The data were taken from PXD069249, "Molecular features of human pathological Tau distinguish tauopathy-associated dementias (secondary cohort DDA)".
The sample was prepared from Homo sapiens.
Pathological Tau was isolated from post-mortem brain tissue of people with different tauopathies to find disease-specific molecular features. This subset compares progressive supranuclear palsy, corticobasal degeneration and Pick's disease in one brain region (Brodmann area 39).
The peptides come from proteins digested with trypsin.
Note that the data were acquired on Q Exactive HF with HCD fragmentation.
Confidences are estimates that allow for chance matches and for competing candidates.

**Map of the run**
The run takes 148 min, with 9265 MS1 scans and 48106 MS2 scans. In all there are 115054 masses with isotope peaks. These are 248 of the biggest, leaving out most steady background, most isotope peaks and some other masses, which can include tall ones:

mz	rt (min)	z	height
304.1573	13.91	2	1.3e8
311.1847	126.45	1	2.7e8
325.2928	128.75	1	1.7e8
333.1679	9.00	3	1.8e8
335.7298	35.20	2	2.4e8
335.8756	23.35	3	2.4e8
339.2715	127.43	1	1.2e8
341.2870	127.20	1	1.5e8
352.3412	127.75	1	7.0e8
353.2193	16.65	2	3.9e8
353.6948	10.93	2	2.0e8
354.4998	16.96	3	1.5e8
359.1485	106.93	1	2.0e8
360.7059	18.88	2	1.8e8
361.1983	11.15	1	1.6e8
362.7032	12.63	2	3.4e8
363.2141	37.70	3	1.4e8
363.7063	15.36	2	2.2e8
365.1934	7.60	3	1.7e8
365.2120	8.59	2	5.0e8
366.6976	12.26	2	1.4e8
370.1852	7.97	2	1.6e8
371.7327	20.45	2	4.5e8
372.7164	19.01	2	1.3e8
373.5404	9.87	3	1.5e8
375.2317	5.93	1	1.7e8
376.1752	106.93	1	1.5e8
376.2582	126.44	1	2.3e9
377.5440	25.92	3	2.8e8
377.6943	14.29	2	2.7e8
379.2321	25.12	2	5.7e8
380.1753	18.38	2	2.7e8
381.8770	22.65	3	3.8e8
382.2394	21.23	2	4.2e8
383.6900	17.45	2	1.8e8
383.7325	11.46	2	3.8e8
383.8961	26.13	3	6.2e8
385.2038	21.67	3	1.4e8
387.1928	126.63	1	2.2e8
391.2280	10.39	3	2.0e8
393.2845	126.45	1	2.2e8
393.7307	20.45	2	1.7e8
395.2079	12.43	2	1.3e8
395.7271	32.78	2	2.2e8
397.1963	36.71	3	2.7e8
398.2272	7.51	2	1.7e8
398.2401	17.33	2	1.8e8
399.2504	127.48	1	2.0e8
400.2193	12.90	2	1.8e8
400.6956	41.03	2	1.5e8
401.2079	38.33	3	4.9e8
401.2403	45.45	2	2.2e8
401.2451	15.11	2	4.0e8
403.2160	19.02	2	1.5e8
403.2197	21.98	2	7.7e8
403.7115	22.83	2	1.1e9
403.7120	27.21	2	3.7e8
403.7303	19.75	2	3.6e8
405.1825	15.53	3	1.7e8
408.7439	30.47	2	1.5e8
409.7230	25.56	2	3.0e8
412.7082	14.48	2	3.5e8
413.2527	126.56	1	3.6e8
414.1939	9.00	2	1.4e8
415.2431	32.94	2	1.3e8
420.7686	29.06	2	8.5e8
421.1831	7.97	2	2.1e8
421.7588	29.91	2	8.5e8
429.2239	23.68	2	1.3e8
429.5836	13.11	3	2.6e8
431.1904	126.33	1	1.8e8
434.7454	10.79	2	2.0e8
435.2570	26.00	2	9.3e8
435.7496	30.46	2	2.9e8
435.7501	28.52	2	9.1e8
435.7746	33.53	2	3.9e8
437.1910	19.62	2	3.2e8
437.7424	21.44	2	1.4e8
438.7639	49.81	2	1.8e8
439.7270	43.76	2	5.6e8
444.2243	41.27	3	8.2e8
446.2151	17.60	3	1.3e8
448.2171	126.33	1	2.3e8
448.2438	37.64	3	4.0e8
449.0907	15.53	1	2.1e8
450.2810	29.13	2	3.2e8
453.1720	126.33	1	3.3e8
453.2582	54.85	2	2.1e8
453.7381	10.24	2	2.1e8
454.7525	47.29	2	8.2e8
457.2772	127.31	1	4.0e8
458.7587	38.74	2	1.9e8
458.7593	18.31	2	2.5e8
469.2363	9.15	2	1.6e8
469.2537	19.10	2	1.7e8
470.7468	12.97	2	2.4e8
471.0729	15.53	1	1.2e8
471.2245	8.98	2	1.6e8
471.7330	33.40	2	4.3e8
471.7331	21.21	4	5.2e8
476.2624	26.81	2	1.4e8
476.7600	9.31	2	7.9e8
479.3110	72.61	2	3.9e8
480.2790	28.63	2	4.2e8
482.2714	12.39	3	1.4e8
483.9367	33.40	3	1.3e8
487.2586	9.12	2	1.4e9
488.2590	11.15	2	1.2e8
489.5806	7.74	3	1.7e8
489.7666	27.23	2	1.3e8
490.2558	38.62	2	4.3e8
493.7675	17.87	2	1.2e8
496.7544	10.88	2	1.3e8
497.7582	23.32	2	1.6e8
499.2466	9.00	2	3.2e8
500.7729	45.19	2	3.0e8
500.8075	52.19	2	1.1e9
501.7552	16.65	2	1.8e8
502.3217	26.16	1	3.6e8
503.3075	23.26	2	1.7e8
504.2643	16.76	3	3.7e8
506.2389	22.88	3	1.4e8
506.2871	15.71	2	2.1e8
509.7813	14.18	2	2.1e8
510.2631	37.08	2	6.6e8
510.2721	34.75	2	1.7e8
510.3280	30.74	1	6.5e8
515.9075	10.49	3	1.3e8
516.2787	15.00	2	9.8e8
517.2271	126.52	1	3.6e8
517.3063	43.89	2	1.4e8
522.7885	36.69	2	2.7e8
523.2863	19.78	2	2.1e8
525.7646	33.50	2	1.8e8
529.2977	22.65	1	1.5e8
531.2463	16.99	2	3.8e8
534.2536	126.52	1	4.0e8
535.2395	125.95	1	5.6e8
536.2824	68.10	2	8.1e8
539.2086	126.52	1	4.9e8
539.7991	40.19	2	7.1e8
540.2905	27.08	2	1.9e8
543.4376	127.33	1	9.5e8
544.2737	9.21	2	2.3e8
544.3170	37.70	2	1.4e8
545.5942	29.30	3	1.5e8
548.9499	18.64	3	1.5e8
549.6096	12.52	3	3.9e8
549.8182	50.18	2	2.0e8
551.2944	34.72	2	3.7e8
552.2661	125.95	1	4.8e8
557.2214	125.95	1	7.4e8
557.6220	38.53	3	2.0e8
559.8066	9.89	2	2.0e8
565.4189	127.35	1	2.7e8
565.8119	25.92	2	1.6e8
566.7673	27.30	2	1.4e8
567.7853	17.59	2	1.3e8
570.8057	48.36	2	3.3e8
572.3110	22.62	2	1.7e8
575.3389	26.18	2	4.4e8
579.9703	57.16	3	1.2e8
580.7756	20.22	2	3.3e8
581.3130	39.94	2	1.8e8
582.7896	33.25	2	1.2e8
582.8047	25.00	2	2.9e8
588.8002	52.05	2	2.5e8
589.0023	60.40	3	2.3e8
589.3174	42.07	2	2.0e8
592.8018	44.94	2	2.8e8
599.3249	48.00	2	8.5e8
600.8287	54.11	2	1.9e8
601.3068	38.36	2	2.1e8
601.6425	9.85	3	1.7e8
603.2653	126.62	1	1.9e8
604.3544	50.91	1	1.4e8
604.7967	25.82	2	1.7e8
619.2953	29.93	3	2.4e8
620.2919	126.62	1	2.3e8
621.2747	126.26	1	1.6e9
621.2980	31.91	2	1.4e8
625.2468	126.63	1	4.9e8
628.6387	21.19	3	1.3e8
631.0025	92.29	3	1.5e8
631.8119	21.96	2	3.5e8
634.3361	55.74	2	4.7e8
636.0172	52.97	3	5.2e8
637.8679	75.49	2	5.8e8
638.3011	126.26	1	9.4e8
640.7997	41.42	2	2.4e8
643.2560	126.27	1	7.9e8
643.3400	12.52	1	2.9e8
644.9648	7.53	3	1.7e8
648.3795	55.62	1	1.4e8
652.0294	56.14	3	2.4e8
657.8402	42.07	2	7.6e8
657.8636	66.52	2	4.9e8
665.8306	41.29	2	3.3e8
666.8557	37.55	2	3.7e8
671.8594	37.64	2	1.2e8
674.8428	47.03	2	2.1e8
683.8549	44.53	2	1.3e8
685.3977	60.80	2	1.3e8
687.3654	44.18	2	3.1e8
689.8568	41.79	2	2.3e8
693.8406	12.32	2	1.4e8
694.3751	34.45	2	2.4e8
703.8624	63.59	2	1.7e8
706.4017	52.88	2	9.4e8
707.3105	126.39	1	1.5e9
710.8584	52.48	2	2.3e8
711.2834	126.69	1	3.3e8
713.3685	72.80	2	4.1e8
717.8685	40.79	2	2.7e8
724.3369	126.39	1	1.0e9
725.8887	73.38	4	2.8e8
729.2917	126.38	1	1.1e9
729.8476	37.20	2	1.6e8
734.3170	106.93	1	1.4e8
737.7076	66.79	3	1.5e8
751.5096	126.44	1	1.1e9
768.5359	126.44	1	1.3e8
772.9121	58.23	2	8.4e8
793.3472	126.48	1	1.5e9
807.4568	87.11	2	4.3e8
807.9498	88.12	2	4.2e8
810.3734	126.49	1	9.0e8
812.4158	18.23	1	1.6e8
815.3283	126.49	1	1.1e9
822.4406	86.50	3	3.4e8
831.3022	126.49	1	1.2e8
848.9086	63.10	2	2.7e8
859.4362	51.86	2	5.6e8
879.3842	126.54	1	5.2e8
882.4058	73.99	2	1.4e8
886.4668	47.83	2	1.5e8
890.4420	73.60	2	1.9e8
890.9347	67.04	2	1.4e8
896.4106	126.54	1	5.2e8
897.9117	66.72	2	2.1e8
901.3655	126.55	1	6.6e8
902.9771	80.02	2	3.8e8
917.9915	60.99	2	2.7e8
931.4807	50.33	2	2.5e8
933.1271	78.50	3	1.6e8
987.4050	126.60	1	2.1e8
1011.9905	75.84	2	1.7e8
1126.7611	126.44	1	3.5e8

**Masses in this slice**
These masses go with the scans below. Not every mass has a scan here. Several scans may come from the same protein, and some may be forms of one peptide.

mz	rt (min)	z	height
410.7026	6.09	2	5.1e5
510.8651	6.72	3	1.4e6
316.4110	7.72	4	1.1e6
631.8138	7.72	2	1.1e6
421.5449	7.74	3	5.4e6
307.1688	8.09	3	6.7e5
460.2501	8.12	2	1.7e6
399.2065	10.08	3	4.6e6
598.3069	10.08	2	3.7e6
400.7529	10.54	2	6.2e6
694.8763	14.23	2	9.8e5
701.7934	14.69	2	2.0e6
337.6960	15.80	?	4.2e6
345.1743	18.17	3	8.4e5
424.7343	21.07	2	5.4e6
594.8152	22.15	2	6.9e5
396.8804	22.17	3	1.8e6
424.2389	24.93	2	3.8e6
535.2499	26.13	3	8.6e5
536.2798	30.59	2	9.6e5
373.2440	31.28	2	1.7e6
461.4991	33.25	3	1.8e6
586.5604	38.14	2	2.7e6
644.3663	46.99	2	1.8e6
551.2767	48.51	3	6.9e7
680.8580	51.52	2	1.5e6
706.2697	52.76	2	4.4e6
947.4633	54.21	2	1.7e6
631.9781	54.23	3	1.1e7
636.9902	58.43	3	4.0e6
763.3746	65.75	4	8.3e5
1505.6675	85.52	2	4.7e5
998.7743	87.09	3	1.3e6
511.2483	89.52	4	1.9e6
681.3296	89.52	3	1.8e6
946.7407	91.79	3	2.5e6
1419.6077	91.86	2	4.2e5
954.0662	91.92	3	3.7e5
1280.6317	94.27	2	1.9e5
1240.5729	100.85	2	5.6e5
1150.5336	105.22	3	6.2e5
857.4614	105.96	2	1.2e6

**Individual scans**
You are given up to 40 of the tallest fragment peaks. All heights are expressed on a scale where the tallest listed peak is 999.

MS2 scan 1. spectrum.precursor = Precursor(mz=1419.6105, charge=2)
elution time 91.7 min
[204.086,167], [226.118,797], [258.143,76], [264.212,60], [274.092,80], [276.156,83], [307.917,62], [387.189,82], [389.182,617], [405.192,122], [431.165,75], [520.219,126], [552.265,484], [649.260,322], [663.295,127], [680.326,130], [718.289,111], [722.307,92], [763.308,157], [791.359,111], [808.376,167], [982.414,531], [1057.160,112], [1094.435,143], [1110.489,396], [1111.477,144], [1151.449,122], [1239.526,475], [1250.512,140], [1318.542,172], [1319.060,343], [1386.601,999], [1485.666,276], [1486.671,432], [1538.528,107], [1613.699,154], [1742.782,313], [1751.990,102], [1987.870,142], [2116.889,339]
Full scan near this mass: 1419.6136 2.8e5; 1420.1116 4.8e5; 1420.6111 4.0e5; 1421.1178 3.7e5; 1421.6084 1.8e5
Likeliest peptide: TTPQYMENMEQVFEQC(+71.04)QQFEEK (confident, 99%)
Protein: Protein kinase C and casein kinase substrate in neurons protein 1 (PACSIN1, Q9BY11)
What each peak is: 226.118 is int PQ; 258.143 is y2-18; 276.156 is y2; 387.189 is y3-18; 389.182 is int PQY; 405.192 is y3; 520.219 is int PQYM; 552.265 is y4; 649.260 is int PQYME; 663.295 is y5-17; 680.326 is y5; 722.307 is b6; 763.308 is int PQYMEN; 791.359 is y6-17; 808.376 is y6; 982.414 is y7; 1110.489 is y8; 1239.526 is y9; 1318.542 is y20^2+; 1386.601 is y10; 1485.666 is y11; 1486.671 is y11 iso1; 1613.699 is y12; 1742.782 is y13; 1987.870 is y15; 2116.889 is y16

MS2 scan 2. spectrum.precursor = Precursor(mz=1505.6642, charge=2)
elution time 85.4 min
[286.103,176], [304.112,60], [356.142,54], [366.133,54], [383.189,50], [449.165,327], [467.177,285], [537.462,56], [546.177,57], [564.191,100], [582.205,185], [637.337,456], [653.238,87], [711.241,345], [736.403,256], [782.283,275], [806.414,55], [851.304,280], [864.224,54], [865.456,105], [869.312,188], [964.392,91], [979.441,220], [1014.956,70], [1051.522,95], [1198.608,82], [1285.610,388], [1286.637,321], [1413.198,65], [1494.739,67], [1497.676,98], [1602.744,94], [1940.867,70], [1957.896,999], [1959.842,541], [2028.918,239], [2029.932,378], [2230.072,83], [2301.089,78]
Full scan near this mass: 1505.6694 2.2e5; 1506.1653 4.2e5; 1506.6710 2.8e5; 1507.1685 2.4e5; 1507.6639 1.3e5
Likeliest peptide: (+42.01)-SSSYDEASLAPEETTDSFWEVGNYKR (confident, 99%)
Protein: Protein kinase C and casein kinase substrate in neurons protein 1 (PACSIN1, Q9BY11)
What each peak is: 286.103 is b3-18; 304.112 is b3; 356.142 is int PEE; 449.165 is b4-18; 467.177 is b4; 564.191 is b5-18; 582.205 is b5; 637.337 is y5; 711.241 is b6; 736.403 is y6; 782.283 is b7; 851.304 is b8-18; 865.456 is y7; 869.312 is b8; 964.392 is b9-18; 979.441 is y16^2+; 1014.956 is y17^2+; 1051.522 is y8; 1198.608 is y9; 1285.610 is y10; 1602.744 is y13; 1940.867 is y16-17; 1957.896 is y16; 2028.918 is y17; 2029.932 is y17 iso1

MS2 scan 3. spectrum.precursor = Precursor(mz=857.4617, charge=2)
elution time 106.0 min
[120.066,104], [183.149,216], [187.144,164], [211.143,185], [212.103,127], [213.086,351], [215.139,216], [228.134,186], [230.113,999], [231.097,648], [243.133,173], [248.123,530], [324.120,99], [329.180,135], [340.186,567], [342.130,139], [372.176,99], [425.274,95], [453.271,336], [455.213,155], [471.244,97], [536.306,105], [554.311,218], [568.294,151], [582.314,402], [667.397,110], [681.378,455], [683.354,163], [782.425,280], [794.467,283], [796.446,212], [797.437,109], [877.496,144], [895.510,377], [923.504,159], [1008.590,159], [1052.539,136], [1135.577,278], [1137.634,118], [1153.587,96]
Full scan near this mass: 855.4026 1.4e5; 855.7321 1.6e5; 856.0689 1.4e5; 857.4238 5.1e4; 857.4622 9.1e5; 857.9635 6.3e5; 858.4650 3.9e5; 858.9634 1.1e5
Likeliest peptide: EVELIPTLEWLSER (possible, 40%)
Protein: Isoform 2 of Dynein axonemal heavy chain 14 (DNAH14, Q0VDD8-2) (or a close relative), if the peptide is right
What each peak is: 471.244 is b4; 681.378 is b6; 782.425 is b7; 877.496 is b8-18; 895.510 is b8

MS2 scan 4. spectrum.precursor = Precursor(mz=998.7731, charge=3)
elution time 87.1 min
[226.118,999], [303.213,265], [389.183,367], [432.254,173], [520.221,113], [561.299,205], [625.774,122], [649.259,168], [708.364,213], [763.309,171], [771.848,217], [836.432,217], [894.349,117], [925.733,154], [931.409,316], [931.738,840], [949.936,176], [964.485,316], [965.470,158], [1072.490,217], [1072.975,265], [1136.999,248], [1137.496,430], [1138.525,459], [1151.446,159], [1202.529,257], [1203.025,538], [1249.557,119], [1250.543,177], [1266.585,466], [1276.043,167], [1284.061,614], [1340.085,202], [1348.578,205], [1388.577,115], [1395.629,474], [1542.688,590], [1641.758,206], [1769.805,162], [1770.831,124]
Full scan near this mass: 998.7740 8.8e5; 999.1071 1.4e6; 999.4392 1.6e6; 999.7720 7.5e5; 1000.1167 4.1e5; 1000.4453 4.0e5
Against scan 1, the neutral mass is about 156.09 Da heavier. Moved by the same mass: that scan's y2 to 432.254 (y3 here), y4 to 708.364 (y5 here), y5 to 836.432 (y6 here), y6 to 964.485 (y7 here), y7 to 1138.525 (y8 here).
Likeliest peptide: TTPQYMENMEQVFEQC(+71.04)QQFEEKR (confident, 99%)
Protein: Protein kinase C and casein kinase substrate in neurons protein 1 (PACSIN1, Q9BY11)
What each peak is: 226.118 is int PQ; 303.213 is y2; 389.183 is int PQY; 432.254 is y3; 520.221 is int PQYM; 561.299 is y4; 649.259 is int PQYME; 708.364 is y5; 763.309 is int PQYMEN; 771.848 is y11^2+; 836.432 is y6; 931.409 is y21^3+; 931.738 is y21^3+ iso1; 949.936 is y14^2+; 964.485 is y7; 1072.490 is y16^2+; 1136.999 is y17^2+; 1137.496 is y17^2+ iso1; 1138.525 is y8; 1202.529 is y18^2+; 1203.025 is y18^2+ iso1; 1249.557 is y9-17; 1266.585 is y9; 1284.061 is y19^2+; 1395.629 is y10; 1542.688 is y11; 1641.758 is y12; 1769.805 is y13

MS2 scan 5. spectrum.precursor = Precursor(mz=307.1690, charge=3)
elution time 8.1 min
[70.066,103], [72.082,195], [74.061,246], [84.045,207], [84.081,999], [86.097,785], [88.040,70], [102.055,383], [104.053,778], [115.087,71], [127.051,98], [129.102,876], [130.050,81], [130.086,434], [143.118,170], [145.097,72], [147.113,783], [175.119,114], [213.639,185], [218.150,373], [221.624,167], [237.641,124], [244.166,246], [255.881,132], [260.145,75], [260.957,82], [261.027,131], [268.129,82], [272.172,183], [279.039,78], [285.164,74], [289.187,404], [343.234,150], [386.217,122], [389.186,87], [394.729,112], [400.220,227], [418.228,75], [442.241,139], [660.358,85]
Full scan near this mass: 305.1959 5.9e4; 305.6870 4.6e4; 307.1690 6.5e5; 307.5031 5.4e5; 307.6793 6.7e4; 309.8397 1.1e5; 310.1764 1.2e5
Likeliest peptide: MKELEAAK (confident, 99%)
Protein: Protein kinase C and casein kinase substrate in neurons protein 1 (PACSIN1, Q9BY11)
What each peak is: 74.061 is y1^2+; 84.045 is Imm-E-18; 84.081 is Imm-K-17; 86.097 is Imm-L/I; 102.055 is Imm-E; 104.053 is Imm-M; 129.102 is y1-18; 130.086 is y1-17; 145.097 is y3^2+; 147.113 is y1; 218.150 is y2; 260.145 is b2; 289.187 is y3; 386.217 is y7-17^2+; 389.186 is b3; 394.729 is y7^2+; 400.220 is y4-18; 418.228 is y4; 660.358 is y6

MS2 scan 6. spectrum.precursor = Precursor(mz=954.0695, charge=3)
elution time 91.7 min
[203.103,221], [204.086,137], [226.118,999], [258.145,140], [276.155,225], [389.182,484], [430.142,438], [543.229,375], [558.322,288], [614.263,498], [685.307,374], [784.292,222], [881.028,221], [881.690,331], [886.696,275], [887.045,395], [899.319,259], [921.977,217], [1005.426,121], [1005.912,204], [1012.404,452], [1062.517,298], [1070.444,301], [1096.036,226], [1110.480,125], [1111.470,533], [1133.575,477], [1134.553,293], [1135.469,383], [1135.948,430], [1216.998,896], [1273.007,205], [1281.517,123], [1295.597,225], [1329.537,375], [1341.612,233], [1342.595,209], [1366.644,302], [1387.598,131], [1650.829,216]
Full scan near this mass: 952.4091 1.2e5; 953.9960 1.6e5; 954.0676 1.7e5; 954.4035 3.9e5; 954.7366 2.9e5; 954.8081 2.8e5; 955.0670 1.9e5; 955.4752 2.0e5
Likeliest peptide: TTPQYMENMEQVFEQC(+71.04)QQFEEK + a sodium ion in place of a proton (+21.982 Da) (site open) (possible, 40%)
Protein: Protein kinase C and casein kinase substrate in neurons protein 1 (PACSIN1, Q9BY11), if the peptide is right
What each peak is: 203.103 is b2; 258.145 is y2-18; 276.155 is y2; 1005.426 is y15^2+; 1110.480 is y8; 1135.469 is y17^2+; 1216.998 is y18^2+; 1329.537 is y20^2+

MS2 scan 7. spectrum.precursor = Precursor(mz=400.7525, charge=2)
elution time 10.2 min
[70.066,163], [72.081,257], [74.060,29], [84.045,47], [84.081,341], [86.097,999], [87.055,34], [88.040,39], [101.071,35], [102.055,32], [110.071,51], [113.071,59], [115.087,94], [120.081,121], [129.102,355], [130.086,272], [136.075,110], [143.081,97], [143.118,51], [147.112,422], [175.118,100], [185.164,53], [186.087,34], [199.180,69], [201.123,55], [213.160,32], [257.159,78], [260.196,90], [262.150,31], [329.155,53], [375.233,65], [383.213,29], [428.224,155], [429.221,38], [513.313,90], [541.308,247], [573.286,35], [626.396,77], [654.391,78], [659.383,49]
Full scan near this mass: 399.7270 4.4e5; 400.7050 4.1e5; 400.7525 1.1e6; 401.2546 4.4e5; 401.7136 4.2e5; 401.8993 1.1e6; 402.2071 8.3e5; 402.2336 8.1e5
Likeliest peptide: GRDVILK (likely, 65%)
What each peak is: 72.081 is Imm-V; 84.081 is Imm-K-17; 86.097 is Imm-L/I; 88.040 is Imm-D; 129.102 is y1-18; 130.086 is y1-17; 147.112 is y1; 185.164 is int VI-28; 213.160 is int VI; 260.196 is y2; 262.150 is b5-18^2+; 329.155 is b3; 428.224 is b4; 513.313 is a5; 541.308 is b5; 626.396 is a6; 654.391 is b6

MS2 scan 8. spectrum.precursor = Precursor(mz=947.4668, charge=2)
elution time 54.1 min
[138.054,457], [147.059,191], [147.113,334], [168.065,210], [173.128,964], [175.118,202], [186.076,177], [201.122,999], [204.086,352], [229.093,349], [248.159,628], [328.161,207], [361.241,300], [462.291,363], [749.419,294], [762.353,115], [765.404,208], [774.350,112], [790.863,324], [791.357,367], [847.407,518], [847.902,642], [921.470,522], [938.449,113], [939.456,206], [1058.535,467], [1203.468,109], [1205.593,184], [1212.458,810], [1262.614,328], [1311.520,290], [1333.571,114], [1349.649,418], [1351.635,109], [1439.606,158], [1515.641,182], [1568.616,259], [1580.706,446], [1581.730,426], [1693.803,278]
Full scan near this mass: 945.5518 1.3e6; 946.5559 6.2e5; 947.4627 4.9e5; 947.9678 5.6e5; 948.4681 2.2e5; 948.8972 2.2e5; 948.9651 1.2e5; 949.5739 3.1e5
Likeliest peptide: TVIGC(+71.04)SGFHGDC(+71.04)LTLTK (confident, 99%)
Protein: Proteasome subunit beta type-1 (PSMB1, P20618)
What each peak is: 147.113 is y1; 173.128 is a2; 201.122 is b2; 248.159 is y2; 361.241 is y3; 462.291 is y4; 749.419 is y6; 762.353 is y13^2+; 790.863 is y14^2+; 847.407 is y15^2+; 847.902 is y15^2+ iso1; 921.470 is y8; 938.449 is p-18^2+; 1058.535 is y9; 1205.593 is y10; 1262.614 is y11; 1349.649 is y12; 1580.706 is y14; 1693.803 is y15

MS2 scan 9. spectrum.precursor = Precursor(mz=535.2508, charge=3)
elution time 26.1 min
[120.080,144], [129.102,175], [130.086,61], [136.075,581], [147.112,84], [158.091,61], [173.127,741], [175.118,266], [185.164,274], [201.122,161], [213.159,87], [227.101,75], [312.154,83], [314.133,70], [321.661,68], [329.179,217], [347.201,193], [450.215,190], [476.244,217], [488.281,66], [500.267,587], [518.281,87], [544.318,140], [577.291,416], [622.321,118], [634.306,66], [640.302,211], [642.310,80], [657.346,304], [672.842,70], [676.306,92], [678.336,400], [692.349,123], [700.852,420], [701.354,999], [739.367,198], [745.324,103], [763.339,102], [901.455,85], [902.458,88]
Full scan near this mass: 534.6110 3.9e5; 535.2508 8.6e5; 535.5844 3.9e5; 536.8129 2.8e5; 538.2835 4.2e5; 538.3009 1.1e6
Likeliest peptide: KC(+71.04)FPESYTTEATR (confident, 99%)
Protein: Bleomycin hydrolase (BLMH, Q13867)
What each peak is: 120.080 is Imm-F; 136.075 is Imm-Y; 158.091 is y1-17; 175.118 is y1; 314.133 is int PES; 347.201 is y3; 450.215 is b3; 476.244 is y4; 577.291 is y5; 676.306 is b5; 678.336 is y6; 745.324 is b6-18; 763.339 is b6

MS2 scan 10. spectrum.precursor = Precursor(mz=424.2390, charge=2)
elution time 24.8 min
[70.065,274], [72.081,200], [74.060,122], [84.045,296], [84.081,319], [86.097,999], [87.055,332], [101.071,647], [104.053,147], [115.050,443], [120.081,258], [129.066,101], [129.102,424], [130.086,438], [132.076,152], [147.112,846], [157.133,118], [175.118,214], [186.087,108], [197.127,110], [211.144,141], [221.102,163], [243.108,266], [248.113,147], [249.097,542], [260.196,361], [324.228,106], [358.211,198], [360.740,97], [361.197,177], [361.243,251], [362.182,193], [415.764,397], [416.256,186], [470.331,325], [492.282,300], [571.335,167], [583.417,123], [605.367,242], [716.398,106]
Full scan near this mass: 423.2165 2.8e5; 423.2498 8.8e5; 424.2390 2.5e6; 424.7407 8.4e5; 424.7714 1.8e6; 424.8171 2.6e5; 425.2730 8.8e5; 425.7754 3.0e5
Likeliest peptide: GGQIMTLK (confident, 99%)
Protein: von Willebrand factor (VWF, P04275)
What each peak is: 74.060 is Imm-T; 84.045 is Imm-Q-17; 84.081 is Imm-K-17; 86.097 is Imm-L/I; 87.055 is a2; 101.071 is Imm-Q; 104.053 is Imm-M; 115.050 is b2; 129.102 is y1-18; 130.086 is y1-17; 147.112 is y1; 186.087 is int GQ; 243.108 is b3; 260.196 is y2; 358.211 is y6-18^2+; 361.243 is y3; 492.282 is y4; 605.367 is y5; 716.398 is y6-17

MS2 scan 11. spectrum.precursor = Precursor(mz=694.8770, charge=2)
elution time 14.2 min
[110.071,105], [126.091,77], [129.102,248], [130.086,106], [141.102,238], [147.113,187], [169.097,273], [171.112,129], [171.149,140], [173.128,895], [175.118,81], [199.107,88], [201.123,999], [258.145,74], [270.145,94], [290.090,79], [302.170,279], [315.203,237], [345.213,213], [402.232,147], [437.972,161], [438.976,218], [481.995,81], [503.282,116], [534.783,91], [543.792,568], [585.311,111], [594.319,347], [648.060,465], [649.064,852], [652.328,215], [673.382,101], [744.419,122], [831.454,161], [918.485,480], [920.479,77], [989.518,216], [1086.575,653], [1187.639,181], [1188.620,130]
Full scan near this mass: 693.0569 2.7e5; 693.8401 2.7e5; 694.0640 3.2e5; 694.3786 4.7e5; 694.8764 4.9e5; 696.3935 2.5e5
Likeliest peptide: no peptide assigned

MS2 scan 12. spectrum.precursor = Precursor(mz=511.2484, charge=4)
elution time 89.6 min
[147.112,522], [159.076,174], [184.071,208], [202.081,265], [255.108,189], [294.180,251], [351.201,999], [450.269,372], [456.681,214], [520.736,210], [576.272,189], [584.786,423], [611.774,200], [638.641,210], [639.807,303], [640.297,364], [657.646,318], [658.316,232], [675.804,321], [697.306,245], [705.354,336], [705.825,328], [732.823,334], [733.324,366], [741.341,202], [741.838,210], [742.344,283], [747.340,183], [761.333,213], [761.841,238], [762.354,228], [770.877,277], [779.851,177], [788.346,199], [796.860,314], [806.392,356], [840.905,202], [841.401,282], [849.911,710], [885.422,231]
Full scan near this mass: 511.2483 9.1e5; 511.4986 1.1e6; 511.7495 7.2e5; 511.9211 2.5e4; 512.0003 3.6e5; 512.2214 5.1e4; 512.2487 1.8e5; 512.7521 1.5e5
Likeliest peptide: AGGSASAMLQPLLDNQVGFK, carrying a calcium ion in place of two protons (+37.947 Da) at an undetermined site (probable, 90%)
Protein: Proteasome subunit beta type-1 (PSMB1, P20618)
What each peak is: 147.112 is y1; 159.076 is int SA; 184.071 is int GGS-18; 202.081 is int GGS; 255.108 is b4-18; 294.180 is y2; 351.201 is y3; 450.269 is y4; 576.272 is y10-17^2+; 584.786 is y10^2+; 639.807 is y11-18^2+; 640.297 is y11-17^2+; 705.354 is y12^2+; 762.354 is y13-17^2+; 770.877 is y13^2+; 806.392 is y14^2+; 840.905 is y15-18^2+; 841.401 is y15-17^2+; 849.911 is y15^2+; 885.422 is y16^2+

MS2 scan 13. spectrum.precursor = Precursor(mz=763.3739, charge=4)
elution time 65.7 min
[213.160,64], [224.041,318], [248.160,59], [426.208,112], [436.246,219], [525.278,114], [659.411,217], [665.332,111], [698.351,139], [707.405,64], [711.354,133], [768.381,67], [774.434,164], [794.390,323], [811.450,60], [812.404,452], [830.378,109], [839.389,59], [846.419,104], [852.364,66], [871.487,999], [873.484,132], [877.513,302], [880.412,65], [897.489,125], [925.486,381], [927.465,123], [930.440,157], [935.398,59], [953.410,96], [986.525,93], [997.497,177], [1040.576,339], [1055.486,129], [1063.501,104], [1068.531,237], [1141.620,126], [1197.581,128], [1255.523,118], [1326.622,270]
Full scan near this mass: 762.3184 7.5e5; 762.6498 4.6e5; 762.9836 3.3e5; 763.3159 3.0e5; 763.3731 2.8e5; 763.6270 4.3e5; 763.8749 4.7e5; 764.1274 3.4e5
Likeliest peptide: RPGDVWTLPDQC(+71.04)HTVTC(+71.04)QPDGQTLLK (probable, 90%)
Protein: von Willebrand factor (VWF, P04275)
What each peak is: 426.208 is b4; 436.246 is y8^2+; 525.278 is b5; 659.411 is y6; 711.354 is b6; 774.434 is y7; 794.390 is b7-18; 812.404 is b7; 839.389 is b14^2+; 871.487 is y8; 880.412 is b15-17^2+; 897.489 is a8; 925.486 is b8; 930.440 is b16-18^2+; 1063.501 is y18^2+

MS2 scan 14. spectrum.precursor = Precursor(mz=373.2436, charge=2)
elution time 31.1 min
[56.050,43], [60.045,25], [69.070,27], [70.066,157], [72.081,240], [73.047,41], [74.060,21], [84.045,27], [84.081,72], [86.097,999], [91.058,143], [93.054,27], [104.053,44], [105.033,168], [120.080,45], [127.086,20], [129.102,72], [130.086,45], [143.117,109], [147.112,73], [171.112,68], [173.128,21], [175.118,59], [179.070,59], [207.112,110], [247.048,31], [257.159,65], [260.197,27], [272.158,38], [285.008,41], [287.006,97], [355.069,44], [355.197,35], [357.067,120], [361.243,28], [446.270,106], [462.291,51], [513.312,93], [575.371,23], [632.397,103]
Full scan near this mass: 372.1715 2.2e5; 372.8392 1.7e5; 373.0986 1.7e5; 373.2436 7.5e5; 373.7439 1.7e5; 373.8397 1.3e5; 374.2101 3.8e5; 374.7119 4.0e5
Likeliest peptide: LGITTIK (confident, 99%)
Protein: Glycine amidinotransferase, mitochondrial (GATM, P50440)
What each peak is: 74.060 is Imm-T; 84.081 is Imm-K-17; 86.097 is Imm-L/I; 129.102 is y1-18; 130.086 is y1-17; 143.117 is a2; 147.112 is y1; 171.112 is b2; 260.197 is y2; 272.158 is int GIT; 361.243 is y3; 462.291 is y4; 575.371 is y5; 632.397 is y6

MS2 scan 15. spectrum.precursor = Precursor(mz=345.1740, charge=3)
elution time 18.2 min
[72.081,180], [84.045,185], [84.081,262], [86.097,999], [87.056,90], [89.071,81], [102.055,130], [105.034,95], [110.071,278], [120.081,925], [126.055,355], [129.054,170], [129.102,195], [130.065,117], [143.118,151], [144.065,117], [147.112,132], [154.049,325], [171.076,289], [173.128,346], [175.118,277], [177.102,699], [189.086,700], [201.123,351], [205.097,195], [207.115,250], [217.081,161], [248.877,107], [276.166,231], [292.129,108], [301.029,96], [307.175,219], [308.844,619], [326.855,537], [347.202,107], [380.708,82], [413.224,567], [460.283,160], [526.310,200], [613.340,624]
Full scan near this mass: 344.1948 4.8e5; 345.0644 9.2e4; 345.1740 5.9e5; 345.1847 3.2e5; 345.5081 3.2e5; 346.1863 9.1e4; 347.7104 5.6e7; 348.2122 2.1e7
Likeliest peptide: SEGFSIHTR (confident, 99%)
Protein: Proteasome subunit beta type-1 (PSMB1, P20618)
What each peak is: 84.045 is Imm-E-18; 86.097 is Imm-L/I; 102.055 is Imm-E; 110.071 is Imm-H; 120.081 is Imm-F; 173.128 is int SI-28; 175.118 is y1; 177.102 is int GF-28; 189.086 is a2; 201.123 is int SI; 205.097 is int GF; 207.115 is y3^2+; 217.081 is b2; 276.166 is y2; 292.129 is int GFS; 307.175 is y5^2+; 380.708 is y6^2+; 413.224 is y3; 526.310 is y4; 613.340 is y5

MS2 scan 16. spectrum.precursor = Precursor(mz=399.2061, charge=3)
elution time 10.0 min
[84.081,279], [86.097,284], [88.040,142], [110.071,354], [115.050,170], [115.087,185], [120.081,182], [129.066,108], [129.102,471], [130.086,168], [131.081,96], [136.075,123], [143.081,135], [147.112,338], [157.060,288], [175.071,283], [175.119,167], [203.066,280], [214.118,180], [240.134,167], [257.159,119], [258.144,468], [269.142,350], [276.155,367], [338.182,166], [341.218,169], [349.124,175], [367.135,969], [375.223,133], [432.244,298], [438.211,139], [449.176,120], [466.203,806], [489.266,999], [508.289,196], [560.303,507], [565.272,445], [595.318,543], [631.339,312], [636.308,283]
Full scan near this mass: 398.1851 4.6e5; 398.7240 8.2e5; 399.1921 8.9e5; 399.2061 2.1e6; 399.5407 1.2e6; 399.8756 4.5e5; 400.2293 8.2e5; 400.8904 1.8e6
Likeliest peptide: DNHVVAAGGVEK (confident, 99%)
Protein: Nicotinate-nucleotide pyrophosphorylase [carboxylating] (QPRT, Q15274)
What each peak is: 84.081 is Imm-K-17; 88.040 is a1; 110.071 is Imm-H; 115.050 is int GG; 115.087 is int AA-28; 129.066 is int AG; 129.102 is y1-18; 130.086 is y1-17; 143.081 is int AA; 147.112 is y1; 214.118 is int GGV; 258.144 is y2-18; 276.155 is y2; 341.218 is int VVAA; 349.124 is b3-18; 367.135 is b3; 375.223 is y3; 432.244 is y4; 438.211 is a4; 449.176 is b4-17; 466.203 is b4; 489.266 is y5; 560.303 is y6; 565.272 is b5; 631.339 is y7; 636.308 is b6

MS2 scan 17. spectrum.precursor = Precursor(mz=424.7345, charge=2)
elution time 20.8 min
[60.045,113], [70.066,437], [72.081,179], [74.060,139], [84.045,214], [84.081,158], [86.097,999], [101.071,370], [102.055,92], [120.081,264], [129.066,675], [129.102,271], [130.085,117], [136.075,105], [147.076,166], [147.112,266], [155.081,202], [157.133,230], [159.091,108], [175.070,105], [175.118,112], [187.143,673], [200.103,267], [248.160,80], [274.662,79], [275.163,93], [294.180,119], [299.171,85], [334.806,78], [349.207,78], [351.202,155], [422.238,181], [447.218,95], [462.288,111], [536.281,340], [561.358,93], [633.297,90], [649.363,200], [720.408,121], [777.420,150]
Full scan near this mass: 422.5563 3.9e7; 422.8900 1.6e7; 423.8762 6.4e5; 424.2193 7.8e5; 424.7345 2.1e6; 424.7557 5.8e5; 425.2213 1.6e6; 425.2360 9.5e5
Likeliest peptide: QALPTYR (likely, 70%)
Protein: Undifferentiated embryonic cell transcription factor 1 (UTF1, Q5T230), if the peptide is right
What each peak is: 70.066 is Imm-P; 74.060 is Imm-T; 84.045 is Imm-Q-17; 86.097 is Imm-L/I; 101.071 is a1; 136.075 is Imm-Y; 175.118 is y1; 200.103 is b2; 536.281 is y4; 649.363 is y5; 720.408 is y6

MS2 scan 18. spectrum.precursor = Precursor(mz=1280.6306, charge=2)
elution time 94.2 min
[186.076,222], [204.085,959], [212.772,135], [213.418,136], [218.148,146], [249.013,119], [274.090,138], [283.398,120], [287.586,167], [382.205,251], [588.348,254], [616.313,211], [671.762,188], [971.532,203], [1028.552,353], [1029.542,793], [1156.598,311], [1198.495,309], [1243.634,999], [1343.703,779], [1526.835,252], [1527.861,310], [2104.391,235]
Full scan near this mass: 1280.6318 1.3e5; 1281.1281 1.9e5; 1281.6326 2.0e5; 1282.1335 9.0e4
Likeliest peptide: EDC(+71.04)PGLNYAALVSGAGPSQAALWAK (probable, 90%)
Protein: Nicotinate-nucleotide pyrophosphorylase [carboxylating] (QPRT, Q15274)
What each peak is: 218.148 is y2; 382.205 is int PGLN; 588.348 is y5; 971.532 is y9; 1028.552 is y10; 1156.598 is y12; 1243.634 is y13; 1526.835 is y16

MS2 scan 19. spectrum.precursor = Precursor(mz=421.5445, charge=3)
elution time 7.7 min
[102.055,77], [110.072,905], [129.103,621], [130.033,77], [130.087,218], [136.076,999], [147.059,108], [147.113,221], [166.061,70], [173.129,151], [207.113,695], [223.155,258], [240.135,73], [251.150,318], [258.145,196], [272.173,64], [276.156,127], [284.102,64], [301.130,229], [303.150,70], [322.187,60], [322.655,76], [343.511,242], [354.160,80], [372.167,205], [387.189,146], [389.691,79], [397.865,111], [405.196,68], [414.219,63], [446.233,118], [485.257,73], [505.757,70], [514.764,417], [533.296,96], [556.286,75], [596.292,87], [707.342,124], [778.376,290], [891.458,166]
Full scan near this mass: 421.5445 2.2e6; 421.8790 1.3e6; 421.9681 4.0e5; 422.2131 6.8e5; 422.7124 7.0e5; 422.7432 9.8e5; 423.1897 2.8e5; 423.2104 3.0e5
Likeliest peptide: AYHLAC(+71.04)KEEK (confident, 99%)
Protein: Protein kinase C and casein kinase substrate in neurons protein 1 (PACSIN1, Q9BY11)
What each peak is: 102.055 is Imm-E; 110.072 is Imm-H; 129.103 is y1-18; 130.087 is y1-17; 136.076 is Imm-Y; 147.113 is y1; 207.113 is a2; 223.155 is int HL-28; 251.150 is int HL; 258.145 is y2-18; 276.156 is y2; 301.130 is int YH; 303.150 is int C(+71.04)K; 322.187 is int HLA; 343.511 is y8^3+; 354.160 is b3-18; 372.167 is b3; 387.189 is y3-18; 389.691 is y6^2+; 397.865 is y9^3+; 405.196 is y3; 446.233 is y7^2+; 485.257 is b4; 505.757 is y8-18^2+; 514.764 is y8^2+; 533.296 is y4; 556.286 is b5; 596.292 is y9^2+; 707.342 is y5; 778.376 is y6; 891.458 is y7

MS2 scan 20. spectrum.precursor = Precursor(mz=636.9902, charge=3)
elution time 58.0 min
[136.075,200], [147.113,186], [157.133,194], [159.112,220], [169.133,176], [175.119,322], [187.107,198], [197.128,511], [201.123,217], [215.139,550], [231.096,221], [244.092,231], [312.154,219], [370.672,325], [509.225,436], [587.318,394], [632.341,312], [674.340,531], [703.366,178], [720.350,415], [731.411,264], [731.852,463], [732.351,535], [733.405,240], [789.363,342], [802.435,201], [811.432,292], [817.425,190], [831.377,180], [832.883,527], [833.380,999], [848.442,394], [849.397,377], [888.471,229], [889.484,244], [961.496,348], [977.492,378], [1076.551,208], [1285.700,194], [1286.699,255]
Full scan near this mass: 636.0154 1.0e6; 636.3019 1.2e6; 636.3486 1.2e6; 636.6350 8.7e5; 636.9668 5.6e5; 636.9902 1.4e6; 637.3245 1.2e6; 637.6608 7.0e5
Likeliest peptide: not identified

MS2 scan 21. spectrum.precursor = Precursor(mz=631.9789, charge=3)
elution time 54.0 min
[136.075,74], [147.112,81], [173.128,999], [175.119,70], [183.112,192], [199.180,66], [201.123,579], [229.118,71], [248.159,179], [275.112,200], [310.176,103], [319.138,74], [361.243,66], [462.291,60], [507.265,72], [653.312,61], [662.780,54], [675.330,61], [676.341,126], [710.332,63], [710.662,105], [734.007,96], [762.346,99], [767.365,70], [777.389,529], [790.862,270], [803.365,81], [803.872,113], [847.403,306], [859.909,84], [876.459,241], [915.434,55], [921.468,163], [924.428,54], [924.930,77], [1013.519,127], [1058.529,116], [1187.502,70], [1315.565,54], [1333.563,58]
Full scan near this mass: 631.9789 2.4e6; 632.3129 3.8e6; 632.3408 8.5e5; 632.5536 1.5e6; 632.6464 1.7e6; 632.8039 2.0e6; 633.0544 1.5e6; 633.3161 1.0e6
Same neutral mass as scan 8, in a different charge state and at about the same time. Shared peaks include scan 8's y2, y3, y4, y8, y9, y13^2+, y14^2+ and y15^2+.
Likeliest peptide: TVIGC(+71.04)SGFHGDC(+71.04)LTLTK (confident, 99%)
Protein: Proteasome subunit beta type-1 (PSMB1, P20618)
What each peak is: 147.112 is y1; 173.128 is a2; 183.112 is b2-18; 201.123 is b2; 248.159 is y2; 361.243 is y3; 462.291 is y4; 675.330 is y12^2+; 762.346 is y13^2+; 790.862 is y14^2+; 847.403 is y15^2+; 921.468 is y8; 1058.529 is y9

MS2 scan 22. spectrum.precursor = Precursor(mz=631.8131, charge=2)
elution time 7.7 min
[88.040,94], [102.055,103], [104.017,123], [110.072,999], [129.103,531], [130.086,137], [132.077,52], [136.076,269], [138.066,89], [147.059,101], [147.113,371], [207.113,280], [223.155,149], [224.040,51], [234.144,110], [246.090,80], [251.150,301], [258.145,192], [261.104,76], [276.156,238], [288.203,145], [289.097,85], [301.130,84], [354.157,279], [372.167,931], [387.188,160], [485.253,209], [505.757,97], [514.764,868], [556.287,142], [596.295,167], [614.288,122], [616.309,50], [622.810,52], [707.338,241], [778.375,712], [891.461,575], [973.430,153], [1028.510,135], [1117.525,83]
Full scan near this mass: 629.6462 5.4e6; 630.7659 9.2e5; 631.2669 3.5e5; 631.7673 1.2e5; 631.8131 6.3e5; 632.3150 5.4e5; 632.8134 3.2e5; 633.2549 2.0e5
The same neutral mass as scan 19, at another charge and at about the same time. Shared peaks include scan 19's b5, y1, y2, y5, y6, y7, y8^2+ and y9^2+.
Likeliest peptide: AYHLAC(+71.04)KEEK (confident, 99%)
Protein: Protein kinase C and casein kinase substrate in neurons protein 1 (PACSIN1, Q9BY11)
What each peak is: 102.055 is Imm-E; 110.072 is Imm-H; 129.103 is y1-18; 130.086 is y1-17; 136.076 is Imm-Y; 147.113 is y1; 207.113 is a2; 223.155 is int HL-28; 246.090 is int AC(+71.04); 251.150 is int HL; 258.145 is y2-18; 276.156 is y2; 301.130 is int YH; 354.157 is b3-18; 372.167 is b3; 387.188 is y3-18; 485.253 is b4; 505.757 is y8-18^2+; 514.764 is y8^2+; 556.287 is b5; 596.295 is y9^2+; 622.810 is p-18^2+; 707.338 is y5; 778.375 is y6; 891.461 is y7; 1028.510 is y8

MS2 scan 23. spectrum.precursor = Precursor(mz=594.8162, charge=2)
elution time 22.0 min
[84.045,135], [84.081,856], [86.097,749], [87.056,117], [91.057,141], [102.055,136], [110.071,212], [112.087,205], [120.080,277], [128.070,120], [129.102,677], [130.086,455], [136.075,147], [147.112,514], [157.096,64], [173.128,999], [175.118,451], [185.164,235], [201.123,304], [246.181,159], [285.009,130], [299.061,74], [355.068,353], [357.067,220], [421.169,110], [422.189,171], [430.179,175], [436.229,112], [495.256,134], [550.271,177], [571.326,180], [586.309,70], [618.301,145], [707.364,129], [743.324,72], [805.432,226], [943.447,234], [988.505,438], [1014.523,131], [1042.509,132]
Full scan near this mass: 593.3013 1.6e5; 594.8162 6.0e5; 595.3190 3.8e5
Likeliest peptide: SLSC(+71.04)RPPMVK (probable, 90%)
Protein: von Willebrand factor (VWF, P04275)
What each peak is: 84.081 is Imm-K-17; 86.097 is Imm-L/I; 112.087 is Imm-R-17; 129.102 is y1-18; 130.086 is y1-17; 147.112 is y1; 173.128 is a2; 201.123 is b2; 246.181 is y2; 571.326 is y5; 618.301 is b5; 943.447 is b8; 988.505 is y8; 1014.523 is a9; 1042.509 is b9

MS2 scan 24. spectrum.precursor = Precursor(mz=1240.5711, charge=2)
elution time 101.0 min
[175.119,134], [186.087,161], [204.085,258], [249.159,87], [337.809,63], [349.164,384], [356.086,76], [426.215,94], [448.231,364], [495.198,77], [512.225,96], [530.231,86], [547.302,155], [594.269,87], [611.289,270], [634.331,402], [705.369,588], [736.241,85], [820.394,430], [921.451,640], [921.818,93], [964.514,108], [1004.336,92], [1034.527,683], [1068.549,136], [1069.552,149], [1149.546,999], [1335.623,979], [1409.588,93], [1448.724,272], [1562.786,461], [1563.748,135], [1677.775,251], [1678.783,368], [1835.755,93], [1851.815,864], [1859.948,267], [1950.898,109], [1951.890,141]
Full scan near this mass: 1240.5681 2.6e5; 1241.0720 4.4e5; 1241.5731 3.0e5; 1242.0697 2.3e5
Likeliest peptide: GQWGTVC(+71.04)DNLWDLTDASVVC(+71.04)R (confident, 99%)
Protein: Galectin-3-binding protein (LGALS3BP, Q08380)
What each peak is: 175.119 is y1; 186.087 is b2; 349.164 is y2; 448.231 is y3; 512.225 is b5-18; 530.231 is b5; 547.302 is y4; 611.289 is b6-18; 634.331 is y5; 705.369 is y6; 820.394 is y7; 921.451 is y8; 1034.527 is y9; 1149.546 is y10; 1335.623 is y11; 1448.724 is y12; 1562.786 is y13; 1677.775 is y14; 1678.783 is y14 iso1; 1851.815 is y15; 1950.898 is y16; 1951.890 is y16 iso1

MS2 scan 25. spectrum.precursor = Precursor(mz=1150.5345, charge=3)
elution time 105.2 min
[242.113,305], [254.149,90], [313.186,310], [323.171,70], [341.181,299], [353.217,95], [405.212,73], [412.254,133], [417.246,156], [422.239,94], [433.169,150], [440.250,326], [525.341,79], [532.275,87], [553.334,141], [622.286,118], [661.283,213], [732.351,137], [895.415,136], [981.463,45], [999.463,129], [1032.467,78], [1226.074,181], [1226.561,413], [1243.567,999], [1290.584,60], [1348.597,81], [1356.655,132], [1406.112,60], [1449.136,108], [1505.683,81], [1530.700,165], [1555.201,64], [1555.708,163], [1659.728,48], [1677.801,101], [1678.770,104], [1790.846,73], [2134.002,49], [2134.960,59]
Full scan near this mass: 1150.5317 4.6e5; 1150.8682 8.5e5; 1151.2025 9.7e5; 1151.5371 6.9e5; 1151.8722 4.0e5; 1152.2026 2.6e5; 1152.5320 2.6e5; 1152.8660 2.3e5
Likeliest peptide: SPGVVISDDEPGYDLDLFC(+71.04)IPNHYAEDLER (confident, 99%)
Protein: Hypoxanthine-guanine phosphoribosyltransferase (HPRT1, P00492)
What each peak is: 242.113 is b3; 254.149 is int PGV; 313.186 is a4; 323.171 is b4-18; 341.181 is b4; 353.217 is int PGVV; 412.254 is a5; 417.246 is y3; 422.239 is b5-18; 433.169 is int PGYD; 440.250 is b5; 525.341 is a6; 532.275 is y4; 553.334 is b6; 622.286 is y10^2+; 661.283 is int PGYDLD; 732.351 is y6; 895.415 is y7; 981.463 is b10-18; 999.463 is b10; 1032.467 is y8; 1226.074 is y20^2+; 1226.561 is y10-17; 1243.567 is y10; 1290.584 is y21^2+; 1356.655 is y11; 1449.136 is y24^2+; 1505.683 is y25^2+; 1530.700 is y12; 1555.201 is y26^2+; 1555.708 is y26^2+ iso1; 1659.728 is b16; 1790.846 is y14; 2134.002 is y17

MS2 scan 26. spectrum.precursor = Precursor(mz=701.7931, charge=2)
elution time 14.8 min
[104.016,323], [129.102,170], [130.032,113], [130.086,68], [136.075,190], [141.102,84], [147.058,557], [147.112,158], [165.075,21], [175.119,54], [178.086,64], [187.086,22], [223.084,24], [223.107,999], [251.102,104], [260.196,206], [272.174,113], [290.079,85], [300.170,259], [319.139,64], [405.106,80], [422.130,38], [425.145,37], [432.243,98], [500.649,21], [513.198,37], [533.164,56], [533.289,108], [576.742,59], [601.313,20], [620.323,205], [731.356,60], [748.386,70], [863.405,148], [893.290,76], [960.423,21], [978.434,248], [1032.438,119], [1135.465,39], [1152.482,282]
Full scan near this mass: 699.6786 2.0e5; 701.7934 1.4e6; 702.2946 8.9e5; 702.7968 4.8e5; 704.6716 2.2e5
Likeliest peptide: SYC(+71.04)N(+0.98)DQSTGDIK (confident, 99%)
Protein: Hypoxanthine-guanine phosphoribosyltransferase (HPRT1, P00492)
What each peak is: 129.102 is y1-18; 130.086 is y1-17; 136.075 is Imm-Y; 147.112 is y1; 223.107 is a2; 251.102 is b2; 260.196 is y2; 290.079 is int C(+71.04)N(+0.98); 405.106 is int C(+71.04)N(+0.98)D; 425.145 is b3; 432.243 is y4; 533.164 is int C(+71.04)N(+0.98)DQ; 533.289 is y5; 576.742 is y10^2+; 620.323 is y6; 731.356 is y7-17; 748.386 is y7; 863.405 is y8; 960.423 is y9-18; 978.434 is y9; 1152.482 is y10

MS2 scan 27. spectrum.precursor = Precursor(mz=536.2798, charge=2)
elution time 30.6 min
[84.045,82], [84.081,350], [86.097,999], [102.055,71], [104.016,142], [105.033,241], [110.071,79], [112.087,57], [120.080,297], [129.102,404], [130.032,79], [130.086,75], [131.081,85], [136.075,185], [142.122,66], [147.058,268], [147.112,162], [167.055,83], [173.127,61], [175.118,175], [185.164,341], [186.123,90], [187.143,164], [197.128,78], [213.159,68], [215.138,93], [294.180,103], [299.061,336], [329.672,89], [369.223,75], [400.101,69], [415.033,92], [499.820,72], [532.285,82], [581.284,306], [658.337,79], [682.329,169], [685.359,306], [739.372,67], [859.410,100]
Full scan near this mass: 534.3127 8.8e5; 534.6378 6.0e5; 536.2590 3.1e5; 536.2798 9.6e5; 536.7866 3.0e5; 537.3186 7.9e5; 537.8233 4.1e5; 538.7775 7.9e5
Likeliest peptide: LVC(+71.04)PADNLR (probable, 90%)
Protein: von Willebrand factor (VWF, P04275)
What each peak is: 86.097 is Imm-L/I; 112.087 is Imm-R-17; 175.118 is y1; 185.164 is a2; 213.159 is b2; 685.359 is y6; 859.410 is y7

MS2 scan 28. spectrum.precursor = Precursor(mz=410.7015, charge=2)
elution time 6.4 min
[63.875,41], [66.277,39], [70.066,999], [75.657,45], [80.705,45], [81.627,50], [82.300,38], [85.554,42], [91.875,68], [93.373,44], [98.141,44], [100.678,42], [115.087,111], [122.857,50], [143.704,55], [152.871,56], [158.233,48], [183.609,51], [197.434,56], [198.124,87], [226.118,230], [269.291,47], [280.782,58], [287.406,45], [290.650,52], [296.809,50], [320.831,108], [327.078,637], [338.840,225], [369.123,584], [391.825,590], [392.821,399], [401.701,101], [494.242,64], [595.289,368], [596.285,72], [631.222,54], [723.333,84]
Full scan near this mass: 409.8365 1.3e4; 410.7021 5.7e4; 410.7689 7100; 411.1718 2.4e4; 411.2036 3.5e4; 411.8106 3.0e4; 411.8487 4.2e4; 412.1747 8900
Likeliest peptide: GAPEGFSR (unlikely, 30%)
Protein: Tuberin (TSC2, P49815), if the peptide is right
What each peak is: 70.066 is Imm-P; 198.124 is a3; 226.118 is b3; 401.701 is p-18^2+; 595.289 is y5

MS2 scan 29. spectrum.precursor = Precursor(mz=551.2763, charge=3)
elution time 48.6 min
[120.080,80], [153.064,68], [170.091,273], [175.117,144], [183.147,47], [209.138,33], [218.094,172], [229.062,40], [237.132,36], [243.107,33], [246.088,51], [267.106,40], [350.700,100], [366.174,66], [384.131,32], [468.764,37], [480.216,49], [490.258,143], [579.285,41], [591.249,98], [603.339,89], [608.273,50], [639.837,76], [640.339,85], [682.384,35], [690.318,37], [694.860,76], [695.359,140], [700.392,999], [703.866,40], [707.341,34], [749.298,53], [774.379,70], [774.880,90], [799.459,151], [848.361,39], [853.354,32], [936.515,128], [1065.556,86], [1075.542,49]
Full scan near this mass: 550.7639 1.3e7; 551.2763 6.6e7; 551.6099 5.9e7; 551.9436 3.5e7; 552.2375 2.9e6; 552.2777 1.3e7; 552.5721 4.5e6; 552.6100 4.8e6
Likeliest peptide: NMQNVEHVPLSLDR (probable, 90%)
Protein: Proteasome subunit beta type-1 (PSMB1, P20618)
What each peak is: 175.117 is y1; 209.138 is int HV-28; 218.094 is a2; 229.062 is b2-17; 237.132 is int HV; 243.107 is int QN; 246.088 is b2; 267.106 is int EH; 350.700 is y6^2+; 366.174 is int VEH; 468.764 is y8^2+; 480.216 is int NVEH; 490.258 is y4; 603.339 is y5; 639.837 is y11^2+; 640.339 is y11^2+ iso1; 682.384 is y6-18; 694.860 is y12-18^2+; 695.359 is y12-17^2+; 700.392 is y6; 703.866 is y12^2+; 799.459 is y7; 853.354 is b7; 936.515 is y8; 1065.556 is y9

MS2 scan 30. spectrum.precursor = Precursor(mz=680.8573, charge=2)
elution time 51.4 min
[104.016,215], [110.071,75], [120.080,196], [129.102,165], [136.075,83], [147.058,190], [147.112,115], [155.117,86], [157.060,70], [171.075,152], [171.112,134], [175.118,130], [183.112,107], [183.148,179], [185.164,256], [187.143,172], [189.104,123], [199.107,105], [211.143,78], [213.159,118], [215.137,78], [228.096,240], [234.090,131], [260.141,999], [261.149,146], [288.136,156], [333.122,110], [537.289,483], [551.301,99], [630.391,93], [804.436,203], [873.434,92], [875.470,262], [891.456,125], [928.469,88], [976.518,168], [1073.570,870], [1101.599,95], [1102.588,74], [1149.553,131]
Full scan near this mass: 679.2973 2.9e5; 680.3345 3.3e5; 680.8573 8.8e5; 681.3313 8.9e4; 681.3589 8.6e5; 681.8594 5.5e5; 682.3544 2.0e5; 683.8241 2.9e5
Likeliest peptide: C(+71.04)LPTAC(+71.04)TIQLR (confident, 99%)
Protein: von Willebrand factor (VWF, P04275)
What each peak is: 147.058 is a1; 171.112 is int PT-28; 175.118 is y1; 183.148 is int LP-28; 187.143 is int TI-28; 199.107 is int PT; 211.143 is int LP; 215.137 is int TI; 260.141 is a2; 288.136 is b2; 537.289 is y9^2+; 630.391 is y5; 804.436 is y6; 875.470 is y7; 976.518 is y8; 1073.570 is y9

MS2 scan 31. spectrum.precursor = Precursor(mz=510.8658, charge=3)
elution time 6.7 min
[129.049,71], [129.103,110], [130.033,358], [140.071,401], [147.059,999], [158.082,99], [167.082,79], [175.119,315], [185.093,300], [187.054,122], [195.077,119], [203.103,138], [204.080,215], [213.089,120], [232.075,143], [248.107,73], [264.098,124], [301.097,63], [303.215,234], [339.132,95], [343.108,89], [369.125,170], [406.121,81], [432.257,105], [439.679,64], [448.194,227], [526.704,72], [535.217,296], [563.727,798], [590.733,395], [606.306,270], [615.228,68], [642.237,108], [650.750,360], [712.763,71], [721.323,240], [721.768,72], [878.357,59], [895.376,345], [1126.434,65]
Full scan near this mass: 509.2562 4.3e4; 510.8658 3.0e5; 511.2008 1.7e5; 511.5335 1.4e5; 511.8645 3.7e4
Likeliest peptide: ETC(+71.04)GC(+71.04)C(+71.04)DC(+71.04)EKR (confident, 99%)
Protein: Collagen alpha-2(VI) chain (COL6A2, P12110)
What each peak is: 175.119 is y1; 203.103 is a2; 204.080 is int C(+71.04)G-28; 213.089 is b2-18; 232.075 is int C(+71.04)G; 303.215 is y2; 406.121 is int C(+71.04)GC(+71.04); 432.257 is y3; 439.679 is y6-17^2+; 448.194 is y6^2+; 526.704 is y7-17^2+; 535.217 is y7^2+; 563.727 is y8^2+; 606.306 is y4; 642.237 is y9-17^2+; 650.750 is y9^2+; 878.357 is y6-17; 895.376 is y6

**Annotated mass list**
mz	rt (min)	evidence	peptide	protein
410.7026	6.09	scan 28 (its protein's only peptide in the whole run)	GAPEGFSR (only a guess)	TSC2, if the peptide is right (rests on one peptide)
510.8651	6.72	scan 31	ETC(+71.04)GC(+71.04)C(+71.04)DC(+71.04)EKR	COL6A2
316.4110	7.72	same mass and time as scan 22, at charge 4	AYHLAC(+71.04)KEEK	PACSIN1
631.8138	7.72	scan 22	AYHLAC(+71.04)KEEK	PACSIN1
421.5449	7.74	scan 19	AYHLAC(+71.04)KEEK	PACSIN1
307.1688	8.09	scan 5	MKELEAAK	PACSIN1
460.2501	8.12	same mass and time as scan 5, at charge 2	MKELEAAK	PACSIN1
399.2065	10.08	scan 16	DNHVVAAGGVEK	QPRT
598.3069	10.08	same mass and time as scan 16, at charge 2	DNHVVAAGGVEK	QPRT
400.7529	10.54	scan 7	GRDVILK (uncertain)	-
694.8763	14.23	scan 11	unassigned	-
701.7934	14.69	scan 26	SYC(+71.04)N(+0.98)DQSTGDIK	HPRT1
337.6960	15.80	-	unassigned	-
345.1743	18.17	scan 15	SEGFSIHTR	PSMB1
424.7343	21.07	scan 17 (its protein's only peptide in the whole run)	QALPTYR (uncertain)	UTF1, if the peptide is right (rests on one peptide)
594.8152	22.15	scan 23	SLSC(+71.04)RPPMVK	VWF
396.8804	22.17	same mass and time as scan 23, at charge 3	SLSC(+71.04)RPPMVK	VWF
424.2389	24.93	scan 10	GGQIMTLK	VWF
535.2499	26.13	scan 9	KC(+71.04)FPESYTTEATR	BLMH
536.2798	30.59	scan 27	LVC(+71.04)PADNLR	VWF
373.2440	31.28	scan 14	LGITTIK	GATM
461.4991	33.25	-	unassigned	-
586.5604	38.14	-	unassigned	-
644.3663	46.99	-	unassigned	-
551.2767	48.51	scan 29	NMQNVEHVPLSLDR	PSMB1
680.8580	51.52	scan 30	C(+71.04)LPTAC(+71.04)TIQLR	VWF
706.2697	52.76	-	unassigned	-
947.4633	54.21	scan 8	TVIGC(+71.04)SGFHGDC(+71.04)LTLTK	PSMB1
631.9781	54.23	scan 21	TVIGC(+71.04)SGFHGDC(+71.04)LTLTK	PSMB1
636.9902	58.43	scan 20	unassigned	-
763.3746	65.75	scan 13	RPGDVWTLPDQC(+71.04)HTVTC(+71.04)QPDGQTLLK	VWF
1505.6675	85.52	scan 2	(+42.01)-SSSYDEASLAPEETTDSFWEVGNYKR	PACSIN1
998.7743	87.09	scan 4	TTPQYMENMEQVFEQC(+71.04)QQFEEKR	PACSIN1
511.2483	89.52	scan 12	AGGSASAMLQPLLDNQVGFK, carrying a calcium ion in place of two protons (+37.947 Da) at an undetermined site	PSMB1
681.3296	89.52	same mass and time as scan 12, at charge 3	AGGSASAMLQPLLDNQVGFK plus a calcium ion in place of two protons (+37.947 Da), site not determined	PSMB1
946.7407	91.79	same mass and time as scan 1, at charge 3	TTPQYMENMEQVFEQC(+71.04)QQFEEK	PACSIN1
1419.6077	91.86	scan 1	TTPQYMENMEQVFEQC(+71.04)QQFEEK	PACSIN1
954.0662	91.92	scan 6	TTPQYMENMEQVFEQC(+71.04)QQFEEK with a sodium ion in place of a proton (+21.982 Da); the site is not settled (only a guess)	PACSIN1, if the peptide is right
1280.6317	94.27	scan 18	EDC(+71.04)PGLNYAALVSGAGPSQAALWAK	QPRT
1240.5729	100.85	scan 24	GQWGTVC(+71.04)DNLWDLTDASVVC(+71.04)R	LGALS3BP
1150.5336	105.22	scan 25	SPGVVISDDEPGYDLDLFC(+71.04)IPNHYAEDLER	HPRT1
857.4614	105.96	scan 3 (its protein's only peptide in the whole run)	EVELIPTLEWLSER (only a guess)	DNAH14 (or a close relative), if the peptide is right (rests on one peptide)

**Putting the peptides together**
- Scans 1, 2, 4, 5, 19 and 22: 5 peptides of Protein kinase C and casein kinase substrate in neurons protein 1 (PACSIN1, Q9BY11). These scans cover residues 2-27, 150-157, 159-168 and 219-241 of its 444 residues. Scan 6 may belong here too.
- Scans 8, 12, 15, 21 and 29: 4 peptides of Proteasome subunit beta type-1 (PSMB1, P20618). These scans cover residues 58-66, 78-94 and 165-198 of its 241 residues.
- Scans 10, 13, 23, 27 and 30: 5 peptides of von Willebrand factor (VWF, P04275). These scans cover residues 764-782, 1888-1913 and 2644-2662 of its 2813 residues.
- Scans 16 and 18: 2 peptides of Nicotinate-nucleotide pyrophosphorylase [carboxylating] (QPRT, Q15274). These scans cover residues 25-49 and 172-183 of its 297 residues.
- Scans 25 and 26: 2 peptides of Hypoxanthine-guanine phosphoribosyltransferase (HPRT1, P00492). These scans cover residues 5-34 and 104-115 of its 218 residues.